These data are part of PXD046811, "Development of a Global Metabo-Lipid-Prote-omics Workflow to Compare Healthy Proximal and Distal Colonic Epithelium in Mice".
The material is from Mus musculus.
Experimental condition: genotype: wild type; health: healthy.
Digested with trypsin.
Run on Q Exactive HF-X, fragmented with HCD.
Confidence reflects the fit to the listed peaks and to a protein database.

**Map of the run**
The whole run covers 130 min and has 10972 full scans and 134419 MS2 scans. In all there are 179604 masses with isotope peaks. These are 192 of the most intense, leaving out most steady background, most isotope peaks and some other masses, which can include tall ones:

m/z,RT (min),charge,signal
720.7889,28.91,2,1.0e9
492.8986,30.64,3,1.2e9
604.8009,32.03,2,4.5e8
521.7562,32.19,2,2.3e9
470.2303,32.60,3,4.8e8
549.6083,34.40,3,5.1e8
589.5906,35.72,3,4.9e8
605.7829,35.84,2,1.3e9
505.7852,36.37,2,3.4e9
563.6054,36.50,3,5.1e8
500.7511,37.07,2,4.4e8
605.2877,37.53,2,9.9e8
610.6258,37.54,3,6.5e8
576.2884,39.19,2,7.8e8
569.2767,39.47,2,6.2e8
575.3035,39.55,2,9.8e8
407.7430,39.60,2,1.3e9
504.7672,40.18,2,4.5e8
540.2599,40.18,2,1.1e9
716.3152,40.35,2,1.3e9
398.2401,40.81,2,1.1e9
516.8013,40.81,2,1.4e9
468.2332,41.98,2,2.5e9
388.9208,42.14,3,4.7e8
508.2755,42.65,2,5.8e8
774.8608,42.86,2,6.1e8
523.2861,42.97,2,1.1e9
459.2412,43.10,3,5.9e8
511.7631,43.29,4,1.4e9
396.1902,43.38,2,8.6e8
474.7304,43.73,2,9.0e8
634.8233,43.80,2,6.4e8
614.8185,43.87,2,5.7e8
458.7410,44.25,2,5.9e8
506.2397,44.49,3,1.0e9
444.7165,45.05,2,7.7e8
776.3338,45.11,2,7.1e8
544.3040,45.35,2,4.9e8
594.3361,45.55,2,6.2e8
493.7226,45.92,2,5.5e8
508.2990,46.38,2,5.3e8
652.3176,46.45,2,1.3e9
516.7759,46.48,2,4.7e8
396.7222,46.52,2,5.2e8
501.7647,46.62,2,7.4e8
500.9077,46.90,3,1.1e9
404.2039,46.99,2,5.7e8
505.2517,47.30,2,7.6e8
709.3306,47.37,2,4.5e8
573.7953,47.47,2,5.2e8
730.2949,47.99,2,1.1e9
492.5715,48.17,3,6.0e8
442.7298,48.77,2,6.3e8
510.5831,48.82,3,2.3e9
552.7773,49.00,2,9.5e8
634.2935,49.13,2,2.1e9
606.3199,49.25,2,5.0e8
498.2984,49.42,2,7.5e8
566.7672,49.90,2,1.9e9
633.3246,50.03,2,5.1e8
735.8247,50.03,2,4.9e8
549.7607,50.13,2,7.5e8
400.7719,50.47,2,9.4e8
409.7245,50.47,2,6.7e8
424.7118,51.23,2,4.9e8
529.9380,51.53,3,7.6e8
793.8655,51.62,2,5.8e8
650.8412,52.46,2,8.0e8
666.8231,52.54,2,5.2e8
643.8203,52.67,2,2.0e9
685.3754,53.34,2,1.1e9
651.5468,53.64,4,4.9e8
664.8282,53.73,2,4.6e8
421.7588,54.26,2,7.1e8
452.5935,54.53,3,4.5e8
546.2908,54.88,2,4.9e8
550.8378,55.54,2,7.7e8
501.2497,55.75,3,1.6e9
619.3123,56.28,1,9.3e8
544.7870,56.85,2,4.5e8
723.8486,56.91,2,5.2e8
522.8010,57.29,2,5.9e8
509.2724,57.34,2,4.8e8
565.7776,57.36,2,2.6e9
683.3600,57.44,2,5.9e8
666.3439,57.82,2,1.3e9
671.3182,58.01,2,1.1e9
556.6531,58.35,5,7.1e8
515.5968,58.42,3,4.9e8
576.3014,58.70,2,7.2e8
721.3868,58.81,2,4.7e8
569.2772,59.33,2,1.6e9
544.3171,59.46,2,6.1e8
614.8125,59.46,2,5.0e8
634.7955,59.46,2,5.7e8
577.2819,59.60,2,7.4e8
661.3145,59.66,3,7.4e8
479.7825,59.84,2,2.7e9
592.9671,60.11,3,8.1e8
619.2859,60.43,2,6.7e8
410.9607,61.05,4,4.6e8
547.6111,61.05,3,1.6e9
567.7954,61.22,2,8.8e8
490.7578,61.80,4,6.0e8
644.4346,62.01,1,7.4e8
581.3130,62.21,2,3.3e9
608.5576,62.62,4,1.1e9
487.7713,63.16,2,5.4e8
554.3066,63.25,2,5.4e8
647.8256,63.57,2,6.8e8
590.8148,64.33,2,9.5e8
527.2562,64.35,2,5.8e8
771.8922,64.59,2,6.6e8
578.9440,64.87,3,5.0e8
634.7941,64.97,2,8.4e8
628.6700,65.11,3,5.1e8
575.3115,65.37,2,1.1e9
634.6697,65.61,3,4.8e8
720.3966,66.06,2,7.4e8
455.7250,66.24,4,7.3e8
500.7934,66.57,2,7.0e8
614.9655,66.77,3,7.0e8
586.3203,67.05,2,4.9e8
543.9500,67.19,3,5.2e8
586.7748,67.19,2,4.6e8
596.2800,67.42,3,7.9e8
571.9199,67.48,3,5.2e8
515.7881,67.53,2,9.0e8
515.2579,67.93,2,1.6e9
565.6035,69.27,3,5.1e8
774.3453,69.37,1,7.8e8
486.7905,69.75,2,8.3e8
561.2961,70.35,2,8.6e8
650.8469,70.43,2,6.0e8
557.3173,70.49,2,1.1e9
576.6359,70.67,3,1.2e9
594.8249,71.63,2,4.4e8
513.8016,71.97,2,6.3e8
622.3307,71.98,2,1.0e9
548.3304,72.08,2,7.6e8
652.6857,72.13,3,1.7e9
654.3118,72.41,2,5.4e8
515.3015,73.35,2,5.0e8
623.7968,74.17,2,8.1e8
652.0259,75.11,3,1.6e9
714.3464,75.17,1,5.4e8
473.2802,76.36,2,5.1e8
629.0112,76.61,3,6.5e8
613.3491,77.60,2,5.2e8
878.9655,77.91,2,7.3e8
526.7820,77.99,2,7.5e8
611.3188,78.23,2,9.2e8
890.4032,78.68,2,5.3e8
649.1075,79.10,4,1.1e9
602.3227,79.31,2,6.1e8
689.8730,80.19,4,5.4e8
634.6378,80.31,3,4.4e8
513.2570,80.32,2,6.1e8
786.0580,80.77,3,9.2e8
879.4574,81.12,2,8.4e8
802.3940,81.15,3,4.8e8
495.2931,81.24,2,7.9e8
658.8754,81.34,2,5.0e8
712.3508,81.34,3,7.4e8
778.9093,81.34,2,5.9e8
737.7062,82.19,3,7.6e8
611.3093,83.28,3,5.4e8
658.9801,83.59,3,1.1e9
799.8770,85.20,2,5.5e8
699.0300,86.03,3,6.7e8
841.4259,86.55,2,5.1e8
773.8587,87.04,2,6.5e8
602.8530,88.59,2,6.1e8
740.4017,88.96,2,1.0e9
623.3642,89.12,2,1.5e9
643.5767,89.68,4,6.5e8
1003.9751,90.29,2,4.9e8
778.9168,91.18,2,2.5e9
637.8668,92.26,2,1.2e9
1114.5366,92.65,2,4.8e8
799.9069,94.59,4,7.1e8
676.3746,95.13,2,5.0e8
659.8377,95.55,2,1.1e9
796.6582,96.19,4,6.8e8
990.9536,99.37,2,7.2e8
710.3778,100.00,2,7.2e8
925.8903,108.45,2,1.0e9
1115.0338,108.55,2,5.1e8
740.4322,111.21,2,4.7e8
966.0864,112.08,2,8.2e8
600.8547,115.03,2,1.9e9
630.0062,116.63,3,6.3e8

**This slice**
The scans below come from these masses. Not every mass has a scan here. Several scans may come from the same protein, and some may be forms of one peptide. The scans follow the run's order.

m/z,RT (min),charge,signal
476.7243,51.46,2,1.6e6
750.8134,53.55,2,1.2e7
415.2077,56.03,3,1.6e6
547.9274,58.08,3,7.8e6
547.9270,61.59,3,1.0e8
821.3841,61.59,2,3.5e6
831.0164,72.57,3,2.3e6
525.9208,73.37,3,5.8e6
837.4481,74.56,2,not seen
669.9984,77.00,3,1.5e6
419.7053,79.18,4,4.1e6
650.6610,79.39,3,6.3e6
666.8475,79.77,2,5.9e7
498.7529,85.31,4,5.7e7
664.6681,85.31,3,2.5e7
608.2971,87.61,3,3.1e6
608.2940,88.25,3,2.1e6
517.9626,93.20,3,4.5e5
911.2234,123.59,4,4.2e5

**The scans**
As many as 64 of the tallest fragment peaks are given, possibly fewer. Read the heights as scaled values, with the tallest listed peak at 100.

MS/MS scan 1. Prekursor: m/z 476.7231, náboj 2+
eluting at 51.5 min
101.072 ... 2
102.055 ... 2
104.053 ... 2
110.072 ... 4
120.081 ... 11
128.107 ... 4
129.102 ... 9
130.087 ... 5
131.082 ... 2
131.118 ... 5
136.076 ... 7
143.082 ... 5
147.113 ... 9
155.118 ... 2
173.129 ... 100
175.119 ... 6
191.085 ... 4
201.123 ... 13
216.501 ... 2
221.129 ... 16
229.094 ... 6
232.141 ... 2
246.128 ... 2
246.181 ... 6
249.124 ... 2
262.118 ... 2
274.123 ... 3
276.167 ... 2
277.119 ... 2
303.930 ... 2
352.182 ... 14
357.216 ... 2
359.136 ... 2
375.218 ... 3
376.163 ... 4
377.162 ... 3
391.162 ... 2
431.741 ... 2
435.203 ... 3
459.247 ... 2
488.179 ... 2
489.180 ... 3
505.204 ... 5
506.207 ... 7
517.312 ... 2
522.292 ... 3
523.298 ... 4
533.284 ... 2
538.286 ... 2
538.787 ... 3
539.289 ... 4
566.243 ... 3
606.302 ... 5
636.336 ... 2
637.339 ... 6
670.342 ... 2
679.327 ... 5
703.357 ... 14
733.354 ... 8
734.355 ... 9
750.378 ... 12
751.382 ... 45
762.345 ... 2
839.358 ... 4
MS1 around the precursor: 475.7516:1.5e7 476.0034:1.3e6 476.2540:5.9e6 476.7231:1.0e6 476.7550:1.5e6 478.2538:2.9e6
Suggested sequence: LC(cam)LMC(cam)QK
Probability correct: 90%
Source protein: RING finger protein 214 (Rnf214, Q8BFU3)
Ion assignments: y1 at 147.113, y1-H2O at 129.102, y5 at 679.327, y1-NH3 at 130.087, y6 at 839.358, y4 at 566.243, b2 at 274.123, y3 at 435.203, a2 at 246.128, imm. M at 104.053, imm. Q at 101.072

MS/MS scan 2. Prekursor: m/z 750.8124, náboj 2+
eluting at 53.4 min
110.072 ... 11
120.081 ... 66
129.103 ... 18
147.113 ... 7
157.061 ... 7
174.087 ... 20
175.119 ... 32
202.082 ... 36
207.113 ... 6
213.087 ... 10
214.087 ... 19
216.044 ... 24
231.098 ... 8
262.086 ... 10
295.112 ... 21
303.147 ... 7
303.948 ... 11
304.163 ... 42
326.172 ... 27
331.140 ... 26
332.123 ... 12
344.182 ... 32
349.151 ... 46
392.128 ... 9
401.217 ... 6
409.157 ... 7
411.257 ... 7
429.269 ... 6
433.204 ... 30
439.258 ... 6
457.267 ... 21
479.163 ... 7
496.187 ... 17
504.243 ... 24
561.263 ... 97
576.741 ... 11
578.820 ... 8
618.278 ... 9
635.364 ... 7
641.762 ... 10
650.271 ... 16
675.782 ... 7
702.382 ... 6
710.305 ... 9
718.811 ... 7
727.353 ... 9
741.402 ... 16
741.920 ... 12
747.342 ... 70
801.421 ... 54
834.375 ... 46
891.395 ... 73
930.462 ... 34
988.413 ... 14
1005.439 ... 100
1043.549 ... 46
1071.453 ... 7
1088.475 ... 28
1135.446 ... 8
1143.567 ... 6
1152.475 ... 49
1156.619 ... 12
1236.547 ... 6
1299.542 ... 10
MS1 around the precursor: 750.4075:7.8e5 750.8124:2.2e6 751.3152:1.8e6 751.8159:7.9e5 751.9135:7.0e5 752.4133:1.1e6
Suggested sequence: NSFM(ox)NGSWGAEER
Probability correct: 99%
Source protein: Galectin-4 (Lgals4, Q8K419)
Ion assignments: y9 at 1005.439, y5 at 561.263, y8 at 891.395, y6 at 747.342, imm. F at 120.081, y10 at 1152.475, y7 at 834.375, b3 at 349.151, y2 at 304.163, b2 at 202.082, y1 at 175.119, y3 at 433.204, y10-CH4SO at 1088.475, b3-H2O at 331.140, y4 at 504.243, internal FM(ox) at 295.112, a2 at 174.087, b4 at 496.187, y11++ at 650.271, y9-NH3 at 988.413, b3-NH3 at 332.123, y10++ at 576.741, internal M(ox)N at 262.086, y11 at 1299.542, y11-NH3++ at 641.762, y11-CH4SO++ at 618.278, y10-NH3 at 1135.446, p-CH4SO++ at 718.811, b4-NH3 at 479.163, internal FM(ox)N at 409.157

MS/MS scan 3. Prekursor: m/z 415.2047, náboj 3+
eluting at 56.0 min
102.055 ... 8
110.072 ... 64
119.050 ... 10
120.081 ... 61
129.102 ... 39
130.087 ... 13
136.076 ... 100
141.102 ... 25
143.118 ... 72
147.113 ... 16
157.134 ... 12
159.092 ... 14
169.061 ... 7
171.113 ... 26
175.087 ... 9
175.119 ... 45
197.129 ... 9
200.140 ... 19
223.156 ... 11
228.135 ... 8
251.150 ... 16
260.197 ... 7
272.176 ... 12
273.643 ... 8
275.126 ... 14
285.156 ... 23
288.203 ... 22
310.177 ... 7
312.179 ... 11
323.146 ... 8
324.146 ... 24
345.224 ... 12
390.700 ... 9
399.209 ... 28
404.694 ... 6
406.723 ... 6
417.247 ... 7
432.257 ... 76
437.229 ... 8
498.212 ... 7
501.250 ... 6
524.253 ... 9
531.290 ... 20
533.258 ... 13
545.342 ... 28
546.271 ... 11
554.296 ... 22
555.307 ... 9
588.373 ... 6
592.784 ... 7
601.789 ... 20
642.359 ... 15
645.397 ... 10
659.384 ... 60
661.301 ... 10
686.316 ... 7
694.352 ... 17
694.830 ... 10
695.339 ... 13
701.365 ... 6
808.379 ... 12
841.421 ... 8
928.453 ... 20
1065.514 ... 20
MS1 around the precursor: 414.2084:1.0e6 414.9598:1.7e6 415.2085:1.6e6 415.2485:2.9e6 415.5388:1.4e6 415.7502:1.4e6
Suggested sequence: GQHLFDFSHR
Probability correct: 95%
Source protein: Galectin-4 (Lgals4, Q8K419)
Ion assignments: imm. H at 110.072, imm. F at 120.081, y1 at 175.119, y3 at 399.209, y6 at 808.379, y2 at 312.179, y4 at 546.271, y5 at 661.301, y4++ at 273.643, b3 at 323.146, b2-NH3 at 169.061, y6++ at 404.694

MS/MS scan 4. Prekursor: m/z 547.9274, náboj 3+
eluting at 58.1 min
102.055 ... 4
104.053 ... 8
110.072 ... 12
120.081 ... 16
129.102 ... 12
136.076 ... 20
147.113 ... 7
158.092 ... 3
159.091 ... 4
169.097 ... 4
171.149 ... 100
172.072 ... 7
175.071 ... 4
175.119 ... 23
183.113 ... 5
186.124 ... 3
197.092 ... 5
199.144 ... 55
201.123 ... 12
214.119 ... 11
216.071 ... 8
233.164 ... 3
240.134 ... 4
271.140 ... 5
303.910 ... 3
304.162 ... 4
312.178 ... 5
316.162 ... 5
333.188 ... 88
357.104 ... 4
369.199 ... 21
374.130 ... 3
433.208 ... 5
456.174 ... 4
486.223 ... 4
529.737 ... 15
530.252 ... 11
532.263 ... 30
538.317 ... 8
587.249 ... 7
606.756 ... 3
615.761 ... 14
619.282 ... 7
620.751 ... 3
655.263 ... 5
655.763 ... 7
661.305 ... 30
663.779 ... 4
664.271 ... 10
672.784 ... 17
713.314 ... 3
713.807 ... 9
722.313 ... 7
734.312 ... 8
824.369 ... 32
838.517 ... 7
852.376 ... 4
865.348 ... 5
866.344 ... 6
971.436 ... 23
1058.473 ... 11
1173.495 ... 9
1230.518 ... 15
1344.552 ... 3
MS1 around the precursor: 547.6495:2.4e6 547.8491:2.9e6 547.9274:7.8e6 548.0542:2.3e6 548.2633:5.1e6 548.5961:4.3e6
Suggested sequence: VVVNGN(deam)SFYEYGHR
Probability correct: 99%
Source protein: Galectin-4 (Lgals4, Q8K419)
Ion assignments: a2 at 171.149, b2 at 199.144, y6 at 824.369, y4 at 532.263, y5 at 661.305, y1 at 175.119, y7 at 971.436, y3 at 369.199, imm. Y at 136.076, y11++ at 672.784, imm. F at 120.081, y10 at 1230.518, y8++ at 529.737, y10++ at 615.761, imm. H at 110.072, internal VN at 214.119, y8 at 1058.473, y11-NH3++ at 664.271, y9 at 1173.495, y12-NH3++ at 713.807, y9++ at 587.249, internal NG at 172.072, y12++ at 722.313, y2 at 312.178, internal VNG at 271.140, y7++ at 486.223, imm. E at 102.055, internal YEY at 456.174, y11-H2O++ at 663.779, y12-H2O++ at 713.314, internal NGN(deam)S at 374.130, y10-H2O++ at 606.756, y1-NH3 at 158.092, y11 at 1344.552, internal VN-CO at 186.124

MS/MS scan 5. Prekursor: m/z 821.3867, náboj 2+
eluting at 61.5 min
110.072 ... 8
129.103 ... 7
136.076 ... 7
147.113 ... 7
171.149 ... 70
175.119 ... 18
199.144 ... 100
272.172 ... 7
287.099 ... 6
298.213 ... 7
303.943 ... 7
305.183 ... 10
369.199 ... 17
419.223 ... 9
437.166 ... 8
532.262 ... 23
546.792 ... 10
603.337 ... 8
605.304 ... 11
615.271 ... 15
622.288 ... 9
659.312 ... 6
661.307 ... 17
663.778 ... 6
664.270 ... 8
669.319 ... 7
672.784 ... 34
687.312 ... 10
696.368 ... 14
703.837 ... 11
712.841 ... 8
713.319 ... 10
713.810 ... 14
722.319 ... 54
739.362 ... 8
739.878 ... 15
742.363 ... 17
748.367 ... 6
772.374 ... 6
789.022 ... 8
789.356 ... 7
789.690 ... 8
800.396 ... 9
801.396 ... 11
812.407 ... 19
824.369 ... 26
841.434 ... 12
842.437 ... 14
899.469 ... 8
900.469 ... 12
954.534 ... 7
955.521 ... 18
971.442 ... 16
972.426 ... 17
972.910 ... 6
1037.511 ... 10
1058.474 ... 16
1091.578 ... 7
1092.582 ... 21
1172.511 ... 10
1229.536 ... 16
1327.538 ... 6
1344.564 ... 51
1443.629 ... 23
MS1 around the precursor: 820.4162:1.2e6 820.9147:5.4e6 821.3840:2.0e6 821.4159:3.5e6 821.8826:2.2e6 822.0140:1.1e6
Same neutral mass as scan 4, in a different charge state, but 3 min later. A modification may sit on another residue here, which would move the fragments between the two sites. Shared peaks include scan 4's y4, y5, y6, y7, y8, y11, y11++ and y12++.
Suggested sequence: VVVN(deam)GNSFYEYGHR
Probability correct: 99%
Source protein: Galectin-4 (Lgals4, Q8K419)
Ion assignments: b2 at 199.144, a2 at 171.149, y12++ at 722.319, y11 at 1344.564, y11++ at 672.784, y6 at 824.369, y12 at 1443.629, y4 at 532.262, y1 at 175.119, y5 at 661.307, y3 at 369.199, y10 at 1229.536, y8 at 1058.474, y7 at 971.442, y10++ at 615.271, y12-NH3++ at 713.810, y12-H2O++ at 713.319, y9 at 1172.511, b8-H2O at 800.396, y11-NH3++ at 664.270, imm. H at 110.072, b3 at 298.213, imm. Y at 136.076, y11-NH3 at 1327.538, internal N(deam)GN at 287.099, y11-H2O++ at 663.778

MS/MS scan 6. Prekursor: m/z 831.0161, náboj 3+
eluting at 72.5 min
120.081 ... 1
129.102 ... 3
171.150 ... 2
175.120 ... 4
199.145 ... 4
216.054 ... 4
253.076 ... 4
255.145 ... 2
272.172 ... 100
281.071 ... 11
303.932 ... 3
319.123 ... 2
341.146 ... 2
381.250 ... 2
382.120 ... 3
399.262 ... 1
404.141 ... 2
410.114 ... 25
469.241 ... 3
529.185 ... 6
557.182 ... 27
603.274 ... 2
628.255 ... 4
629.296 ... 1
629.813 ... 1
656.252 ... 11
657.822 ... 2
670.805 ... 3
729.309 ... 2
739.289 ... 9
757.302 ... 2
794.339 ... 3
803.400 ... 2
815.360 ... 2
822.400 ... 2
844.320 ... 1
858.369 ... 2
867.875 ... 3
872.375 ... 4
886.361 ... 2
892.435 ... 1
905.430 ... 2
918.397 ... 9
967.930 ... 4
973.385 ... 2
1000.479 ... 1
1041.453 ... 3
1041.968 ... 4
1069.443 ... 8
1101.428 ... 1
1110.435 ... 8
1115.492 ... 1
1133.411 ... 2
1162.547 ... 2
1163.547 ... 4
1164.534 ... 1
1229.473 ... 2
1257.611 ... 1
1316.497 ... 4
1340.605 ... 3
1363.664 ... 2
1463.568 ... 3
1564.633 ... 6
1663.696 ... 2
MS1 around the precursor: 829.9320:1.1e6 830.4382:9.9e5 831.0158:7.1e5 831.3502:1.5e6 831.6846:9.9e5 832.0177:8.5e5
Suggested sequence: C(pyrocam)HEFVTFSC(cam)PGADKGPDTDDPR
Probability correct: 75%
Source protein: Protein kinase C alpha type (Prkca, P20444), if the peptide is right
Ion assignments: y2 at 272.172, b4 at 557.182, b3 at 410.114, b5 at 656.252, b2 at 281.071, y17++ at 918.397, b6-H2O at 739.289, b20++ at 1110.435, a4 at 529.185, y1 at 175.120, a2 at 253.076, y18++ at 967.930, y8 at 872.375, a5 at 628.255, y13++ at 670.805, y16++ at 867.875, y19++ at 1041.453, a3 at 382.120, y15++ at 794.339, y13 at 1340.605, internal PGADK at 469.241, b6 at 757.302, y5 at 603.274, b7-H2O at 886.361, y7 at 815.360, internal PGAD at 341.146, b9-H2O at 1133.411, y2-NH3 at 255.145, b8-H2O at 973.385, y9 at 1000.479, imm. F at 120.081, y10 at 1115.492, b20-H2O++ at 1101.428

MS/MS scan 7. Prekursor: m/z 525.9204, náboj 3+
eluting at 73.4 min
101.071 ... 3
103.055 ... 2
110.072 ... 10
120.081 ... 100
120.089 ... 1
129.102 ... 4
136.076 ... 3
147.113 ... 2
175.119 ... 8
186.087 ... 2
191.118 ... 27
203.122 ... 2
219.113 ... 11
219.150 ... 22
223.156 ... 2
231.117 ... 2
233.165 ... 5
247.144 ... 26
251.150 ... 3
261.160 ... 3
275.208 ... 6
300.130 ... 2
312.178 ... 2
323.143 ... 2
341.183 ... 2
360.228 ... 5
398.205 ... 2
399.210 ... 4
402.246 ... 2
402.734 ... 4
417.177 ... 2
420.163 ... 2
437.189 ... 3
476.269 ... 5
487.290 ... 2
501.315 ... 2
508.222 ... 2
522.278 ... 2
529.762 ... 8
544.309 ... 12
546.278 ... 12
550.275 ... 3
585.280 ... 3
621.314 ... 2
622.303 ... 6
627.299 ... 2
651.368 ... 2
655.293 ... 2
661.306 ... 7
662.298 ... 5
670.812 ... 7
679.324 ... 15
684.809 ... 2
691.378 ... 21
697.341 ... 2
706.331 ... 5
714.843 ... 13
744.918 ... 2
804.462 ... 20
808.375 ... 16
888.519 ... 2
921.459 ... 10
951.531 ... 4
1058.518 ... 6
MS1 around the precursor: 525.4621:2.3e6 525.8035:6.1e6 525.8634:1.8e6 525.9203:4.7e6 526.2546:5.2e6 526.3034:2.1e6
Compared with scan 3, this peptide measures about 332.15 Da heavier. The peaks in common include scan 3's y1, y2, y3, y4, y5 and y6. Moved by the same mass: that scan's b3 to 655.293 (b6 here).
Suggested sequence: FANGQHLFDFSHR
Probability correct: 99%
Source protein: Galectin-4 (Lgals4, Q8K419)
Ion assignments: imm. F at 120.081, a2 at 191.118, y6 at 808.375, y11++ at 679.324, y12++ at 714.843, y4 at 546.278, b2 at 219.113, imm. H at 110.072, y7 at 921.459, y1 at 175.119, y8++ at 529.762, y5 at 661.306, y11-NH3++ at 670.812, y8 at 1058.518, y10++ at 622.303, internal LF-CO at 233.165, y12-NH3++ at 706.331, y3 at 399.210, internal NGQH at 437.189, internal HL at 251.150, internal LF at 261.160, y9-NH3++ at 585.280, imm. Q at 101.071, internal NGQ at 300.130, y2 at 312.178, internal AN at 186.087, internal HL-CO at 223.156, b6 at 655.293, a6 at 627.299

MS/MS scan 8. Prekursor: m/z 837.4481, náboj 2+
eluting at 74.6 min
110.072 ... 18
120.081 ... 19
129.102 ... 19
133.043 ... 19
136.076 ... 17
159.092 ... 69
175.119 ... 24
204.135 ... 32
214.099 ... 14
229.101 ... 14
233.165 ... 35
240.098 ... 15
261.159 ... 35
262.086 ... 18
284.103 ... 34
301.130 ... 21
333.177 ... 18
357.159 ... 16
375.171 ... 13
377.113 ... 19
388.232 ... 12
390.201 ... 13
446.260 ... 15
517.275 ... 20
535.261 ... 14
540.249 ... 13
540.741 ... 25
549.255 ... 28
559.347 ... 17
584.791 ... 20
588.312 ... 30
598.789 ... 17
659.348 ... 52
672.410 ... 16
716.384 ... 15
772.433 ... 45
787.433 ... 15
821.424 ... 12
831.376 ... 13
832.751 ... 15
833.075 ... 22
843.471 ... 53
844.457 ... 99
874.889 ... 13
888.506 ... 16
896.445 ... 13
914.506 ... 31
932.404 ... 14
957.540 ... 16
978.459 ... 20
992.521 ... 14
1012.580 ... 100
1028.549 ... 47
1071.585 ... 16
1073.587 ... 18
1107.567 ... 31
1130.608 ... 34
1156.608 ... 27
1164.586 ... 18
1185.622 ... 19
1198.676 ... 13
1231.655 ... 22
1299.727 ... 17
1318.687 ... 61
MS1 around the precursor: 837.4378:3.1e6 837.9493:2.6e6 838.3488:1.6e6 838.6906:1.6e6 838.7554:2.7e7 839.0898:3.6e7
Suggested sequence: C(cam)TLTSVPQTQALLNK
Probability correct: 90%
Source protein: Protein transport protein Sec24A (Sec24a, Q3U2P1)
Ion assignments: y9 at 1012.580, y2 at 261.159, a1 at 133.043, y1-H2O at 129.102, b2 at 262.086, y12 at 1299.727, b3-H2O at 357.159, b3 at 375.171, y11 at 1198.676
Probable co-eluting peptide: FLEQQNAALAAEVNR, charge 2, m/z 837.44; its peaks: y1 at 175.119, y3 at 388.232, b3 at 390.201, y4 at 517.275, y5 at 588.312, y6 at 659.348, y7 at 772.433, y8 at 843.471, y9 at 914.506, y10 at 1028.549, y11 at 1156.608

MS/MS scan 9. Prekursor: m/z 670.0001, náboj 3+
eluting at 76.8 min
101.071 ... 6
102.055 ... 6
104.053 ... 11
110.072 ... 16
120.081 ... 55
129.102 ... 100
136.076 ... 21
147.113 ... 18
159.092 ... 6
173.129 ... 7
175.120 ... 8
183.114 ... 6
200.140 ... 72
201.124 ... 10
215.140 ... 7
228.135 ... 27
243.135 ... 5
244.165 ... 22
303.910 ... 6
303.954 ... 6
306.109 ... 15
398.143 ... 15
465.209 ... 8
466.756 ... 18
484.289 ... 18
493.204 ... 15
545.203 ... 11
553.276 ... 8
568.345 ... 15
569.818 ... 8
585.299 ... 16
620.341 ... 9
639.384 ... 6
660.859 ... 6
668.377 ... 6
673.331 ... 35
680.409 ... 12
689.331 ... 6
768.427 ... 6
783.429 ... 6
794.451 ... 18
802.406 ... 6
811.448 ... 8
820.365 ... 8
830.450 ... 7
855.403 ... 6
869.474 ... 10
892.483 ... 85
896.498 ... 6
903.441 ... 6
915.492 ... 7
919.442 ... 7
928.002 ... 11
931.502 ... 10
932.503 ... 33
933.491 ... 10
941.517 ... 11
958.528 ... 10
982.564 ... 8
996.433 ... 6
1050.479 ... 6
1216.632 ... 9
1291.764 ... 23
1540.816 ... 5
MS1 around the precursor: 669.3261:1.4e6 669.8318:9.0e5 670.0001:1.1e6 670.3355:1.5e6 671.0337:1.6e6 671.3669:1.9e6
Suggested sequence: GKHFELVFM(ox)VMPEHYK
Probability correct: 55%
Runners-up: GKHFELVFMVM(ox)PEHYK (prob. 30%)
Localization is not certain.
Source protein: Galectin-4 (Lgals4, Q8K419) (or a close relative)
Ion assignments (top candidate): y1-H2O at 129.102, imm. F at 120.081, y5 at 673.331, imm. Y at 136.076, y1 at 147.113, imm. H at 110.072, imm. M at 104.053, b7 at 811.448, b9++ at 553.276, y7 at 903.441, y8 at 1050.479, imm. E at 102.055

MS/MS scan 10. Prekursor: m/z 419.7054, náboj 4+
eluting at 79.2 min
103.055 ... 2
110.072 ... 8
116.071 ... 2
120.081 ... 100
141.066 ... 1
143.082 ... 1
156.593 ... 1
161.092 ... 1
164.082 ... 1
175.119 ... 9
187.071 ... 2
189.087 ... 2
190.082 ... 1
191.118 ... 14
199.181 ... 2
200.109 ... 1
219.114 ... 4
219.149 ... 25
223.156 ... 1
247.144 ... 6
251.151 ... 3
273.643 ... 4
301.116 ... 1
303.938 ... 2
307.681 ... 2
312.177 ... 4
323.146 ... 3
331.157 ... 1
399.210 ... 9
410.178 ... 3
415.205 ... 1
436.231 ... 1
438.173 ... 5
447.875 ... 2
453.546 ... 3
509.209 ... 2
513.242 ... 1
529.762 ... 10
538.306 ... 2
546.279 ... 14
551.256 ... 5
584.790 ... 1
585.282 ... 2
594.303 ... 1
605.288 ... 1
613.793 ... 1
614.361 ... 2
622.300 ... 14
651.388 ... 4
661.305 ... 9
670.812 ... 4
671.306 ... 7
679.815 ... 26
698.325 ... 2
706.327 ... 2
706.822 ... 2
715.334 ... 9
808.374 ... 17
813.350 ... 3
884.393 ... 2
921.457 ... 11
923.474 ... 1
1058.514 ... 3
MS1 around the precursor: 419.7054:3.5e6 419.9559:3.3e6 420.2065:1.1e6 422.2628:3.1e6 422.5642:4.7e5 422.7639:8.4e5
Relative to scan 7, the neutral mass is about 100.05 Da heavier. Recurring here: scan 7's y3, y4, y5, y6, y7, y8, y8++ and y10++.
Suggested sequence: VFAN(deam)GQHLFDFSHR
Probability correct: 99%
Source protein: Galectin-4 (Lgals4, Q8K419)
Ion assignments: imm. F at 120.081, y11++ at 679.815, a2 at 219.149, y6 at 808.374, y10++ at 622.300, y4 at 546.279, internal FA-CO at 191.118, y7 at 921.457, y8++ at 529.762, y3 at 399.210, y1 at 175.119, y12++ at 715.334, y5 at 661.305, imm. H at 110.072, y11-NH3++ at 671.306, b2 at 247.144, internal N(deam)GQH at 438.173, internal FA at 219.114, y2 at 312.177, y4++ at 273.643, y11-H2O++ at 670.812, y11+++ at 453.546, internal HL at 251.151, y8 at 1058.514, internal GQH at 323.146, y9-NH3++ at 585.282, y12-NH3++ at 706.822, internal AN(deam) at 187.071, y12-H2O++ at 706.327, internal GQHL at 436.231, y3++ at 200.109, internal HL-CO at 223.156, internal N(deam)GQ at 301.116, y10+++ at 415.205, y2++ at 156.593, y9-H2O++ at 584.790, y10-NH3++ at 613.793, y5++ at 331.157

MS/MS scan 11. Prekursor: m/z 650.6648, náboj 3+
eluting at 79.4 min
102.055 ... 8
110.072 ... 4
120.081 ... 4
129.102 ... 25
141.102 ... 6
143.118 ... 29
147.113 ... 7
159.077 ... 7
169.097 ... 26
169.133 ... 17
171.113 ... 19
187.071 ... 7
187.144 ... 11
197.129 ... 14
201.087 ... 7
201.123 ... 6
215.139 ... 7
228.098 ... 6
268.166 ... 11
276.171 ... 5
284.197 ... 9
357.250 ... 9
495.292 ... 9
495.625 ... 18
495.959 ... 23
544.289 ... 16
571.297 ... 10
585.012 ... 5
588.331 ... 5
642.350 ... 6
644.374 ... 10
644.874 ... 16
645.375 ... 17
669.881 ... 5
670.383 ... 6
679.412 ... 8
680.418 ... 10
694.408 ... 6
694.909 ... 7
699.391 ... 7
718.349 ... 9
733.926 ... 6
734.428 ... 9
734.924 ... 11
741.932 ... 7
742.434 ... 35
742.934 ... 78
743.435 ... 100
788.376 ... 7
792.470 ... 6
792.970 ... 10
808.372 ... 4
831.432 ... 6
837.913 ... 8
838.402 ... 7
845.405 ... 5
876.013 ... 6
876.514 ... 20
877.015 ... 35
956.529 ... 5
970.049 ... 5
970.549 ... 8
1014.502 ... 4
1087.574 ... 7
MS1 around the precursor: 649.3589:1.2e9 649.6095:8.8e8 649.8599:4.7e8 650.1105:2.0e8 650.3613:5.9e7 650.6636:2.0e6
Suggested sequence: FKVFANGQHLFDFSHR
Probability correct: 60%
Source protein: Galectin-4 (Lgals4, Q8K419), if the peptide is right
Ion assignments: y14++ at 837.913, y13++ at 788.376, b2 at 276.171, imm. H at 110.072, y6 at 808.372, imm. F at 120.081

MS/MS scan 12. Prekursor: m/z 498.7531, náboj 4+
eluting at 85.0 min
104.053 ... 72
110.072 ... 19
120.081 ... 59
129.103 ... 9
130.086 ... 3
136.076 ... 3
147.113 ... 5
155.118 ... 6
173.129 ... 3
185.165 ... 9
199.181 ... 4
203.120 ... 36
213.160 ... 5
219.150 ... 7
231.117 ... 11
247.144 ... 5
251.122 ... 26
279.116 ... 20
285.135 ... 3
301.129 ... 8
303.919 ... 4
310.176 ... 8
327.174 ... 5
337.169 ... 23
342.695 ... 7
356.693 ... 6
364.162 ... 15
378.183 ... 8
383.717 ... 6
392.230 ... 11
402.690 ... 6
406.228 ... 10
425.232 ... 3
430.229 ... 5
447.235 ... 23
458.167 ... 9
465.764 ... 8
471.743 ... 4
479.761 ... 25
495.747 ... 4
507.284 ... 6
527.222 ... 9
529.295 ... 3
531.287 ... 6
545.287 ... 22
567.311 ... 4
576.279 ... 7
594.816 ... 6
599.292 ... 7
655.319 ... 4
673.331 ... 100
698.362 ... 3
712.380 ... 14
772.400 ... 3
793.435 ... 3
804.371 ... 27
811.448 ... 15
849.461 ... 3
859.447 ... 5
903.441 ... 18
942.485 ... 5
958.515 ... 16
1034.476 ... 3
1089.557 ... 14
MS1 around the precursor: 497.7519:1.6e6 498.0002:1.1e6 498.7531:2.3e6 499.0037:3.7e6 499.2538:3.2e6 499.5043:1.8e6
Suggested sequence: GKHFELVFMVMPEHYK
Probability correct: 99%
Source protein: Galectin-4 (Lgals4, Q8K419) (or a close relative)
Ion assignments: y5 at 673.331, imm. M at 104.053, imm. F at 120.081, internal MV-CO at 203.120, y6 at 804.371, internal FM-CO at 251.122, b8++ at 479.761, y3 at 447.235, y5++ at 337.169, b9++ at 545.287, internal FM at 279.116, imm. H at 110.072, y7 at 903.441, b8 at 958.515, b7 at 811.448, internal PEH at 364.162, b6 at 712.380, b9 at 1089.557, internal MV at 231.117, b7++ at 406.228, y1-H2O at 129.103, internal PEHY at 527.222, internal LV-CO at 185.165, internal VFM at 378.183, y2 at 310.176, internal HY at 301.129, y4 at 576.279, b5 at 599.292, internal VF-CO at 219.150, y6++ at 402.690, b10++ at 594.816, b6++ at 356.693, y1 at 147.113, internal VF at 247.144, internal LV at 213.160, y5-H2O at 655.319, internal HF at 285.135, y8 at 1034.476, y1-NH3 at 130.086, imm. Y at 136.076, b7-H2O at 793.435

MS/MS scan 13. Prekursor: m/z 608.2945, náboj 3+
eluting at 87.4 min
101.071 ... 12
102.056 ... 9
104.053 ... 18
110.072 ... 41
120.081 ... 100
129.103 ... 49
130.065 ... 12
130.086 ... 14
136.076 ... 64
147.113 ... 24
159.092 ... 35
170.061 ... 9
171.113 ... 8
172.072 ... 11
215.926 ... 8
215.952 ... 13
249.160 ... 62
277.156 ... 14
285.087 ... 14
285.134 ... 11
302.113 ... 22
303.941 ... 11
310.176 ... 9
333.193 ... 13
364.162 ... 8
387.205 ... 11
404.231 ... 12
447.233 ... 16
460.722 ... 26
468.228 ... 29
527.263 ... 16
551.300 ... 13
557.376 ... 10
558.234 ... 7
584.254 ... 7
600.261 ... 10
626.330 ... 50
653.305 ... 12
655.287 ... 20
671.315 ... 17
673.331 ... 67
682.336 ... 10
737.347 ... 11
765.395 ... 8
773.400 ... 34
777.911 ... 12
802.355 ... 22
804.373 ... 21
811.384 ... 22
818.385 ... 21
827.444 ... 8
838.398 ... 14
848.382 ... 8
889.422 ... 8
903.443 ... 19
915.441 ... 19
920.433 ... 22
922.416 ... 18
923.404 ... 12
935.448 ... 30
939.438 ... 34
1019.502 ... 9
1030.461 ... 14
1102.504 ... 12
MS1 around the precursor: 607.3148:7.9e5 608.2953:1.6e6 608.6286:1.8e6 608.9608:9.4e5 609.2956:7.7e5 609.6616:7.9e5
Compared with scan 12, the neutral mass is about 169.12 Da lighter. The peaks in common include scan 12's y1, y2, y3, y5, y6 and y7. Shifted by that mass, divided by the ion's charge: scan 12's b9 to 920.433 (b7 here), b9++ to 460.722 (b7++ here).
Suggested sequence: HFELVFM(ox)VMPEHYK
Probability correct: 99%
Source protein: Galectin-4 (Lgals4, Q8K419) (or a close relative)
Ion assignments: imm. F at 120.081, y5 at 673.331, imm. Y at 136.076, b5 at 626.330, y1-H2O at 129.103, imm. H at 110.072, b6 at 773.400, b7++ at 460.722, y1 at 147.113, b7 at 920.433, y6 at 804.373, y7 at 903.443, imm. M at 104.053, b4 at 527.263, y3 at 447.233, y1-NH3 at 130.086, b2 at 285.134, b6++ at 387.205, y2 at 310.176, b8 at 1019.502, imm. E at 102.056, internal PEH at 364.162
Probable co-eluting peptide: WDLFAC(cam)NYK, charge 2, m/z 608.78; its peaks: b2 at 302.113, y4 at 584.254, y5 at 655.287, y6 at 802.355, y7 at 915.441, y8 at 1030.461

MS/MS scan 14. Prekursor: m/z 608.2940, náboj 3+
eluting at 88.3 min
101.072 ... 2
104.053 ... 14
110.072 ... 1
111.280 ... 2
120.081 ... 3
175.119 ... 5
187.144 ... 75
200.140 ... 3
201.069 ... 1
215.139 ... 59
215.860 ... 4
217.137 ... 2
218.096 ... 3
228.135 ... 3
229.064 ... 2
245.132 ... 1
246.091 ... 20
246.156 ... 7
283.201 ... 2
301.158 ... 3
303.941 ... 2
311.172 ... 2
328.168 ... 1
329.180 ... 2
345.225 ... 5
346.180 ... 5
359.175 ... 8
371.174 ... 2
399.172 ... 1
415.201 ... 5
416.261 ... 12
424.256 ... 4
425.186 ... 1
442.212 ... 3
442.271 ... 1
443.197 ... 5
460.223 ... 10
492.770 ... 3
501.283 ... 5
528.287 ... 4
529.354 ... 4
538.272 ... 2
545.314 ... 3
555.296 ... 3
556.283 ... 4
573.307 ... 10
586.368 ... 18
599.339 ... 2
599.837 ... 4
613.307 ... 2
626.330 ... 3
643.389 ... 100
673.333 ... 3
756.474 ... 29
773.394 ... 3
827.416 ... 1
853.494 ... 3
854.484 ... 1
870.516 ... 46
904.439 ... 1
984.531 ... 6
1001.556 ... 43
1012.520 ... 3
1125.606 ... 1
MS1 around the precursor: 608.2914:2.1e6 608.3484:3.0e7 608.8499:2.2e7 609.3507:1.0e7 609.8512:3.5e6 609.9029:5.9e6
The same precursor as scan 13. A modification may sit on another residue here, which would move the fragments between the two sites. The peaks in common include that scan's b5, b6 and y5.
Suggested sequence: HFELVFMVM(ox)PEHYK
Probability correct: 90%
Source protein: Galectin-4 (Lgals4, Q8K419) (or a close relative)
Ion assignments: imm. M at 104.053, y7++ at 460.223, imm. F at 120.081, y5 at 673.333, b6 at 773.394, b5 at 626.330, b7 at 904.439, y5-H2O++ at 328.168, imm. H at 110.072
Probable co-eluting peptide: TLMNLGGLAVAR, charge 2, m/z 608.35; its peaks: y1 at 175.119, b2 at 215.139, y2 at 246.156, y3 at 345.225, b3 at 346.180, y4 at 416.261, b5 at 573.307, y6 at 586.368, y7 at 643.389, y8 at 756.474, y9 at 870.516, y10 at 1001.556

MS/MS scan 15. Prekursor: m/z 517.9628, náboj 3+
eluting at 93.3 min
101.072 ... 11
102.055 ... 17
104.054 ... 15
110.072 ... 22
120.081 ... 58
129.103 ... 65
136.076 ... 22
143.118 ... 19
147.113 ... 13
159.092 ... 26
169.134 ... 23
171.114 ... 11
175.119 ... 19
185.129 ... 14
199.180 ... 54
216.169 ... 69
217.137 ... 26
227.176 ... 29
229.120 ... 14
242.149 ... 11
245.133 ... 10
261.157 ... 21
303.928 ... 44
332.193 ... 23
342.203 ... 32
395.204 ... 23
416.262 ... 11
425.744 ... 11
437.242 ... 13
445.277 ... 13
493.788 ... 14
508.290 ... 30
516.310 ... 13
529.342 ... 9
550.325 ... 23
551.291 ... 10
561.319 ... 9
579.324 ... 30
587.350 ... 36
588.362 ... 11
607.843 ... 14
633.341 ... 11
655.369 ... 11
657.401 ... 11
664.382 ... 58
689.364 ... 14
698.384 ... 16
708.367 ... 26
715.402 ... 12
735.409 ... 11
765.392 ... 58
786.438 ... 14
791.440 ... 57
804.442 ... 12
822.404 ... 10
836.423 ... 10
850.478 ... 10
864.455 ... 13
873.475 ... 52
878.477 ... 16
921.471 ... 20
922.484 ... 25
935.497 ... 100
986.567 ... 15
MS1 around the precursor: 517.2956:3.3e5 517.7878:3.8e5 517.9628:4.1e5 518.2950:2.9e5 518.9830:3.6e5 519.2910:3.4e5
Suggested sequence: FKVWYLQAALAGGK
Probability correct: 99%
Source protein: Active breakpoint cluster region-related protein (Abr, A0A571BG95)
Ion assignments: y1-H2O at 129.103, imm. F at 120.081, y7 at 587.350, imm. W at 159.092, y4 at 332.193, imm. Y at 136.076, y3 at 261.157, y8-NH3 at 698.384, y6 at 516.310, y1 at 147.113, y5 at 445.277, y8 at 715.402, imm. Q at 101.072, b4 at 561.319
Probable co-eluting peptide: LMDFLLQR, charge 2, m/z 518.29; its peaks: y1 at 175.119, b2 at 245.133, y3 at 416.262, y4 at 529.342, y6 at 791.440, y7 at 922.484

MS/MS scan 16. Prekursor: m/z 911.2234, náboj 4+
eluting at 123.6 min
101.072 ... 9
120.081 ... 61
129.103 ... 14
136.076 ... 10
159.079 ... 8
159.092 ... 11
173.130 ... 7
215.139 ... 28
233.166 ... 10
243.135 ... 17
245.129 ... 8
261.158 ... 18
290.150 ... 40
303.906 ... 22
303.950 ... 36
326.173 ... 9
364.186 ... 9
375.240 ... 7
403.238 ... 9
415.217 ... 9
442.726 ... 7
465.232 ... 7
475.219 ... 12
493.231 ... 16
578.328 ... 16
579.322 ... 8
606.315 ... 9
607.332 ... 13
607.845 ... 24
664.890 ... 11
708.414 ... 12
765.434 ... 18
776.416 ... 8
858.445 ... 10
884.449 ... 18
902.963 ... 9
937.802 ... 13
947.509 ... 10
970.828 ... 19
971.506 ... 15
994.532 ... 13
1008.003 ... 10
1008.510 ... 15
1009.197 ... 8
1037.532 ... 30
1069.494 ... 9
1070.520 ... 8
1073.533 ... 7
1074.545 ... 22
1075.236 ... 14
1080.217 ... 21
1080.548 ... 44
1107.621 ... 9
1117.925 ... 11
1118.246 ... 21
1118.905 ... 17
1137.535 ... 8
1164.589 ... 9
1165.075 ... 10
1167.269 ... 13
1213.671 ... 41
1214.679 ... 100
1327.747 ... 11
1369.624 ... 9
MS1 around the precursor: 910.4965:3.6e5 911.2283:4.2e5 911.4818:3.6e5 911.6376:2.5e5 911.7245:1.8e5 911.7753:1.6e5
Suggested sequence: AAFLQSLVEDRTESALSYYEFLLHIQQQVNK with an M+1 precursor
Probability correct: 90%
Source protein: Protein transport protein Sec24A (Sec24a, Q3U2P1)
Ion assignments: imm. F at 120.081, y27+++ 13C at 1080.548, b3 at 290.150, y26+++ at 1037.532, b10 at 1074.545, y27+++ at 1080.217, y24+++ at 970.828, y2 at 261.158, y25+++ at 1008.510, y1-H2O at 129.103, y8 at 994.532, y23+++ at 937.802, y28+++ at 1117.925, imm. Y at 136.076, imm. Q at 101.072, y6-NH3++ at 364.186, b4 at 403.238, y14-H2O++ at 902.963, y9 at 1107.621, b20++ at 1137.535, b26+++ at 1009.197, a4 at 375.240

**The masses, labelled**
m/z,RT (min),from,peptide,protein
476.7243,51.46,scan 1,LC(cam)LMC(cam)QK,Rnf214
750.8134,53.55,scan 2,NSFM(ox)NGSWGAEER,Lgals4
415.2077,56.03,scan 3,GQHLFDFSHR,Lgals4
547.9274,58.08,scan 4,VVVNGN(deam)SFYEYGHR,Lgals4
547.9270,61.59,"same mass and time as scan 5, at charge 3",VVVN(deam)GNSFYEYGHR,Lgals4
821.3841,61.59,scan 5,VVVN(deam)GNSFYEYGHR,Lgals4
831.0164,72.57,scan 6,C(pyrocam)HEFVTFSC(cam)PGADKGPDTDDPR (uncertain),"Prkca, if the peptide is right"
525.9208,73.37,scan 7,FANGQHLFDFSHR,Lgals4
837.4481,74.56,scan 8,C(cam)TLTSVPQTQALLNK,Sec24a
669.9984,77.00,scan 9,GKHFELVFM(ox)VMPEHYK (site uncertain),Lgals4 (or a close relative)
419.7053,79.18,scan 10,VFAN(deam)GQHLFDFSHR,Lgals4
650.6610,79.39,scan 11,FKVFANGQHLFDFSHR (uncertain),"Lgals4, if the peptide is right"
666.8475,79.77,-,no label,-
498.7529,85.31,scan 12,GKHFELVFMVMPEHYK,Lgals4 (or a close relative)
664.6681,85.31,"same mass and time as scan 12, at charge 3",GKHFELVFMVMPEHYK,Lgals4 (or a close relative)
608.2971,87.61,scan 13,HFELVFM(ox)VMPEHYK,Lgals4 (or a close relative)
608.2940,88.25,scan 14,HFELVFMVM(ox)PEHYK,Lgals4 (or a close relative)
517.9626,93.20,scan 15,FKVWYLQAALAGGK,Abr
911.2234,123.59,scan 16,AAFLQSLVEDRTESALSYYEFLLHIQQQVNK with an M+1 precursor,Sec24a

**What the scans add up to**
- Scans 2, 3, 4, 5, 7, 9, 10, 12, 13 and 14: 7 peptides of Galectin-4 (Lgals4, Q8K419). These scans cover residues 98-127, 252-264 and 290-303 of its 326 residues. 2 of the peptides could also come from a close relative. Scan 11 may belong here too.
- Scans 8 and 16: 2 peptides of Protein transport protein Sec24A (Sec24a, Q3U2P1). These scans cover residues 385-399 and 1060-1090 of its 1090 residues.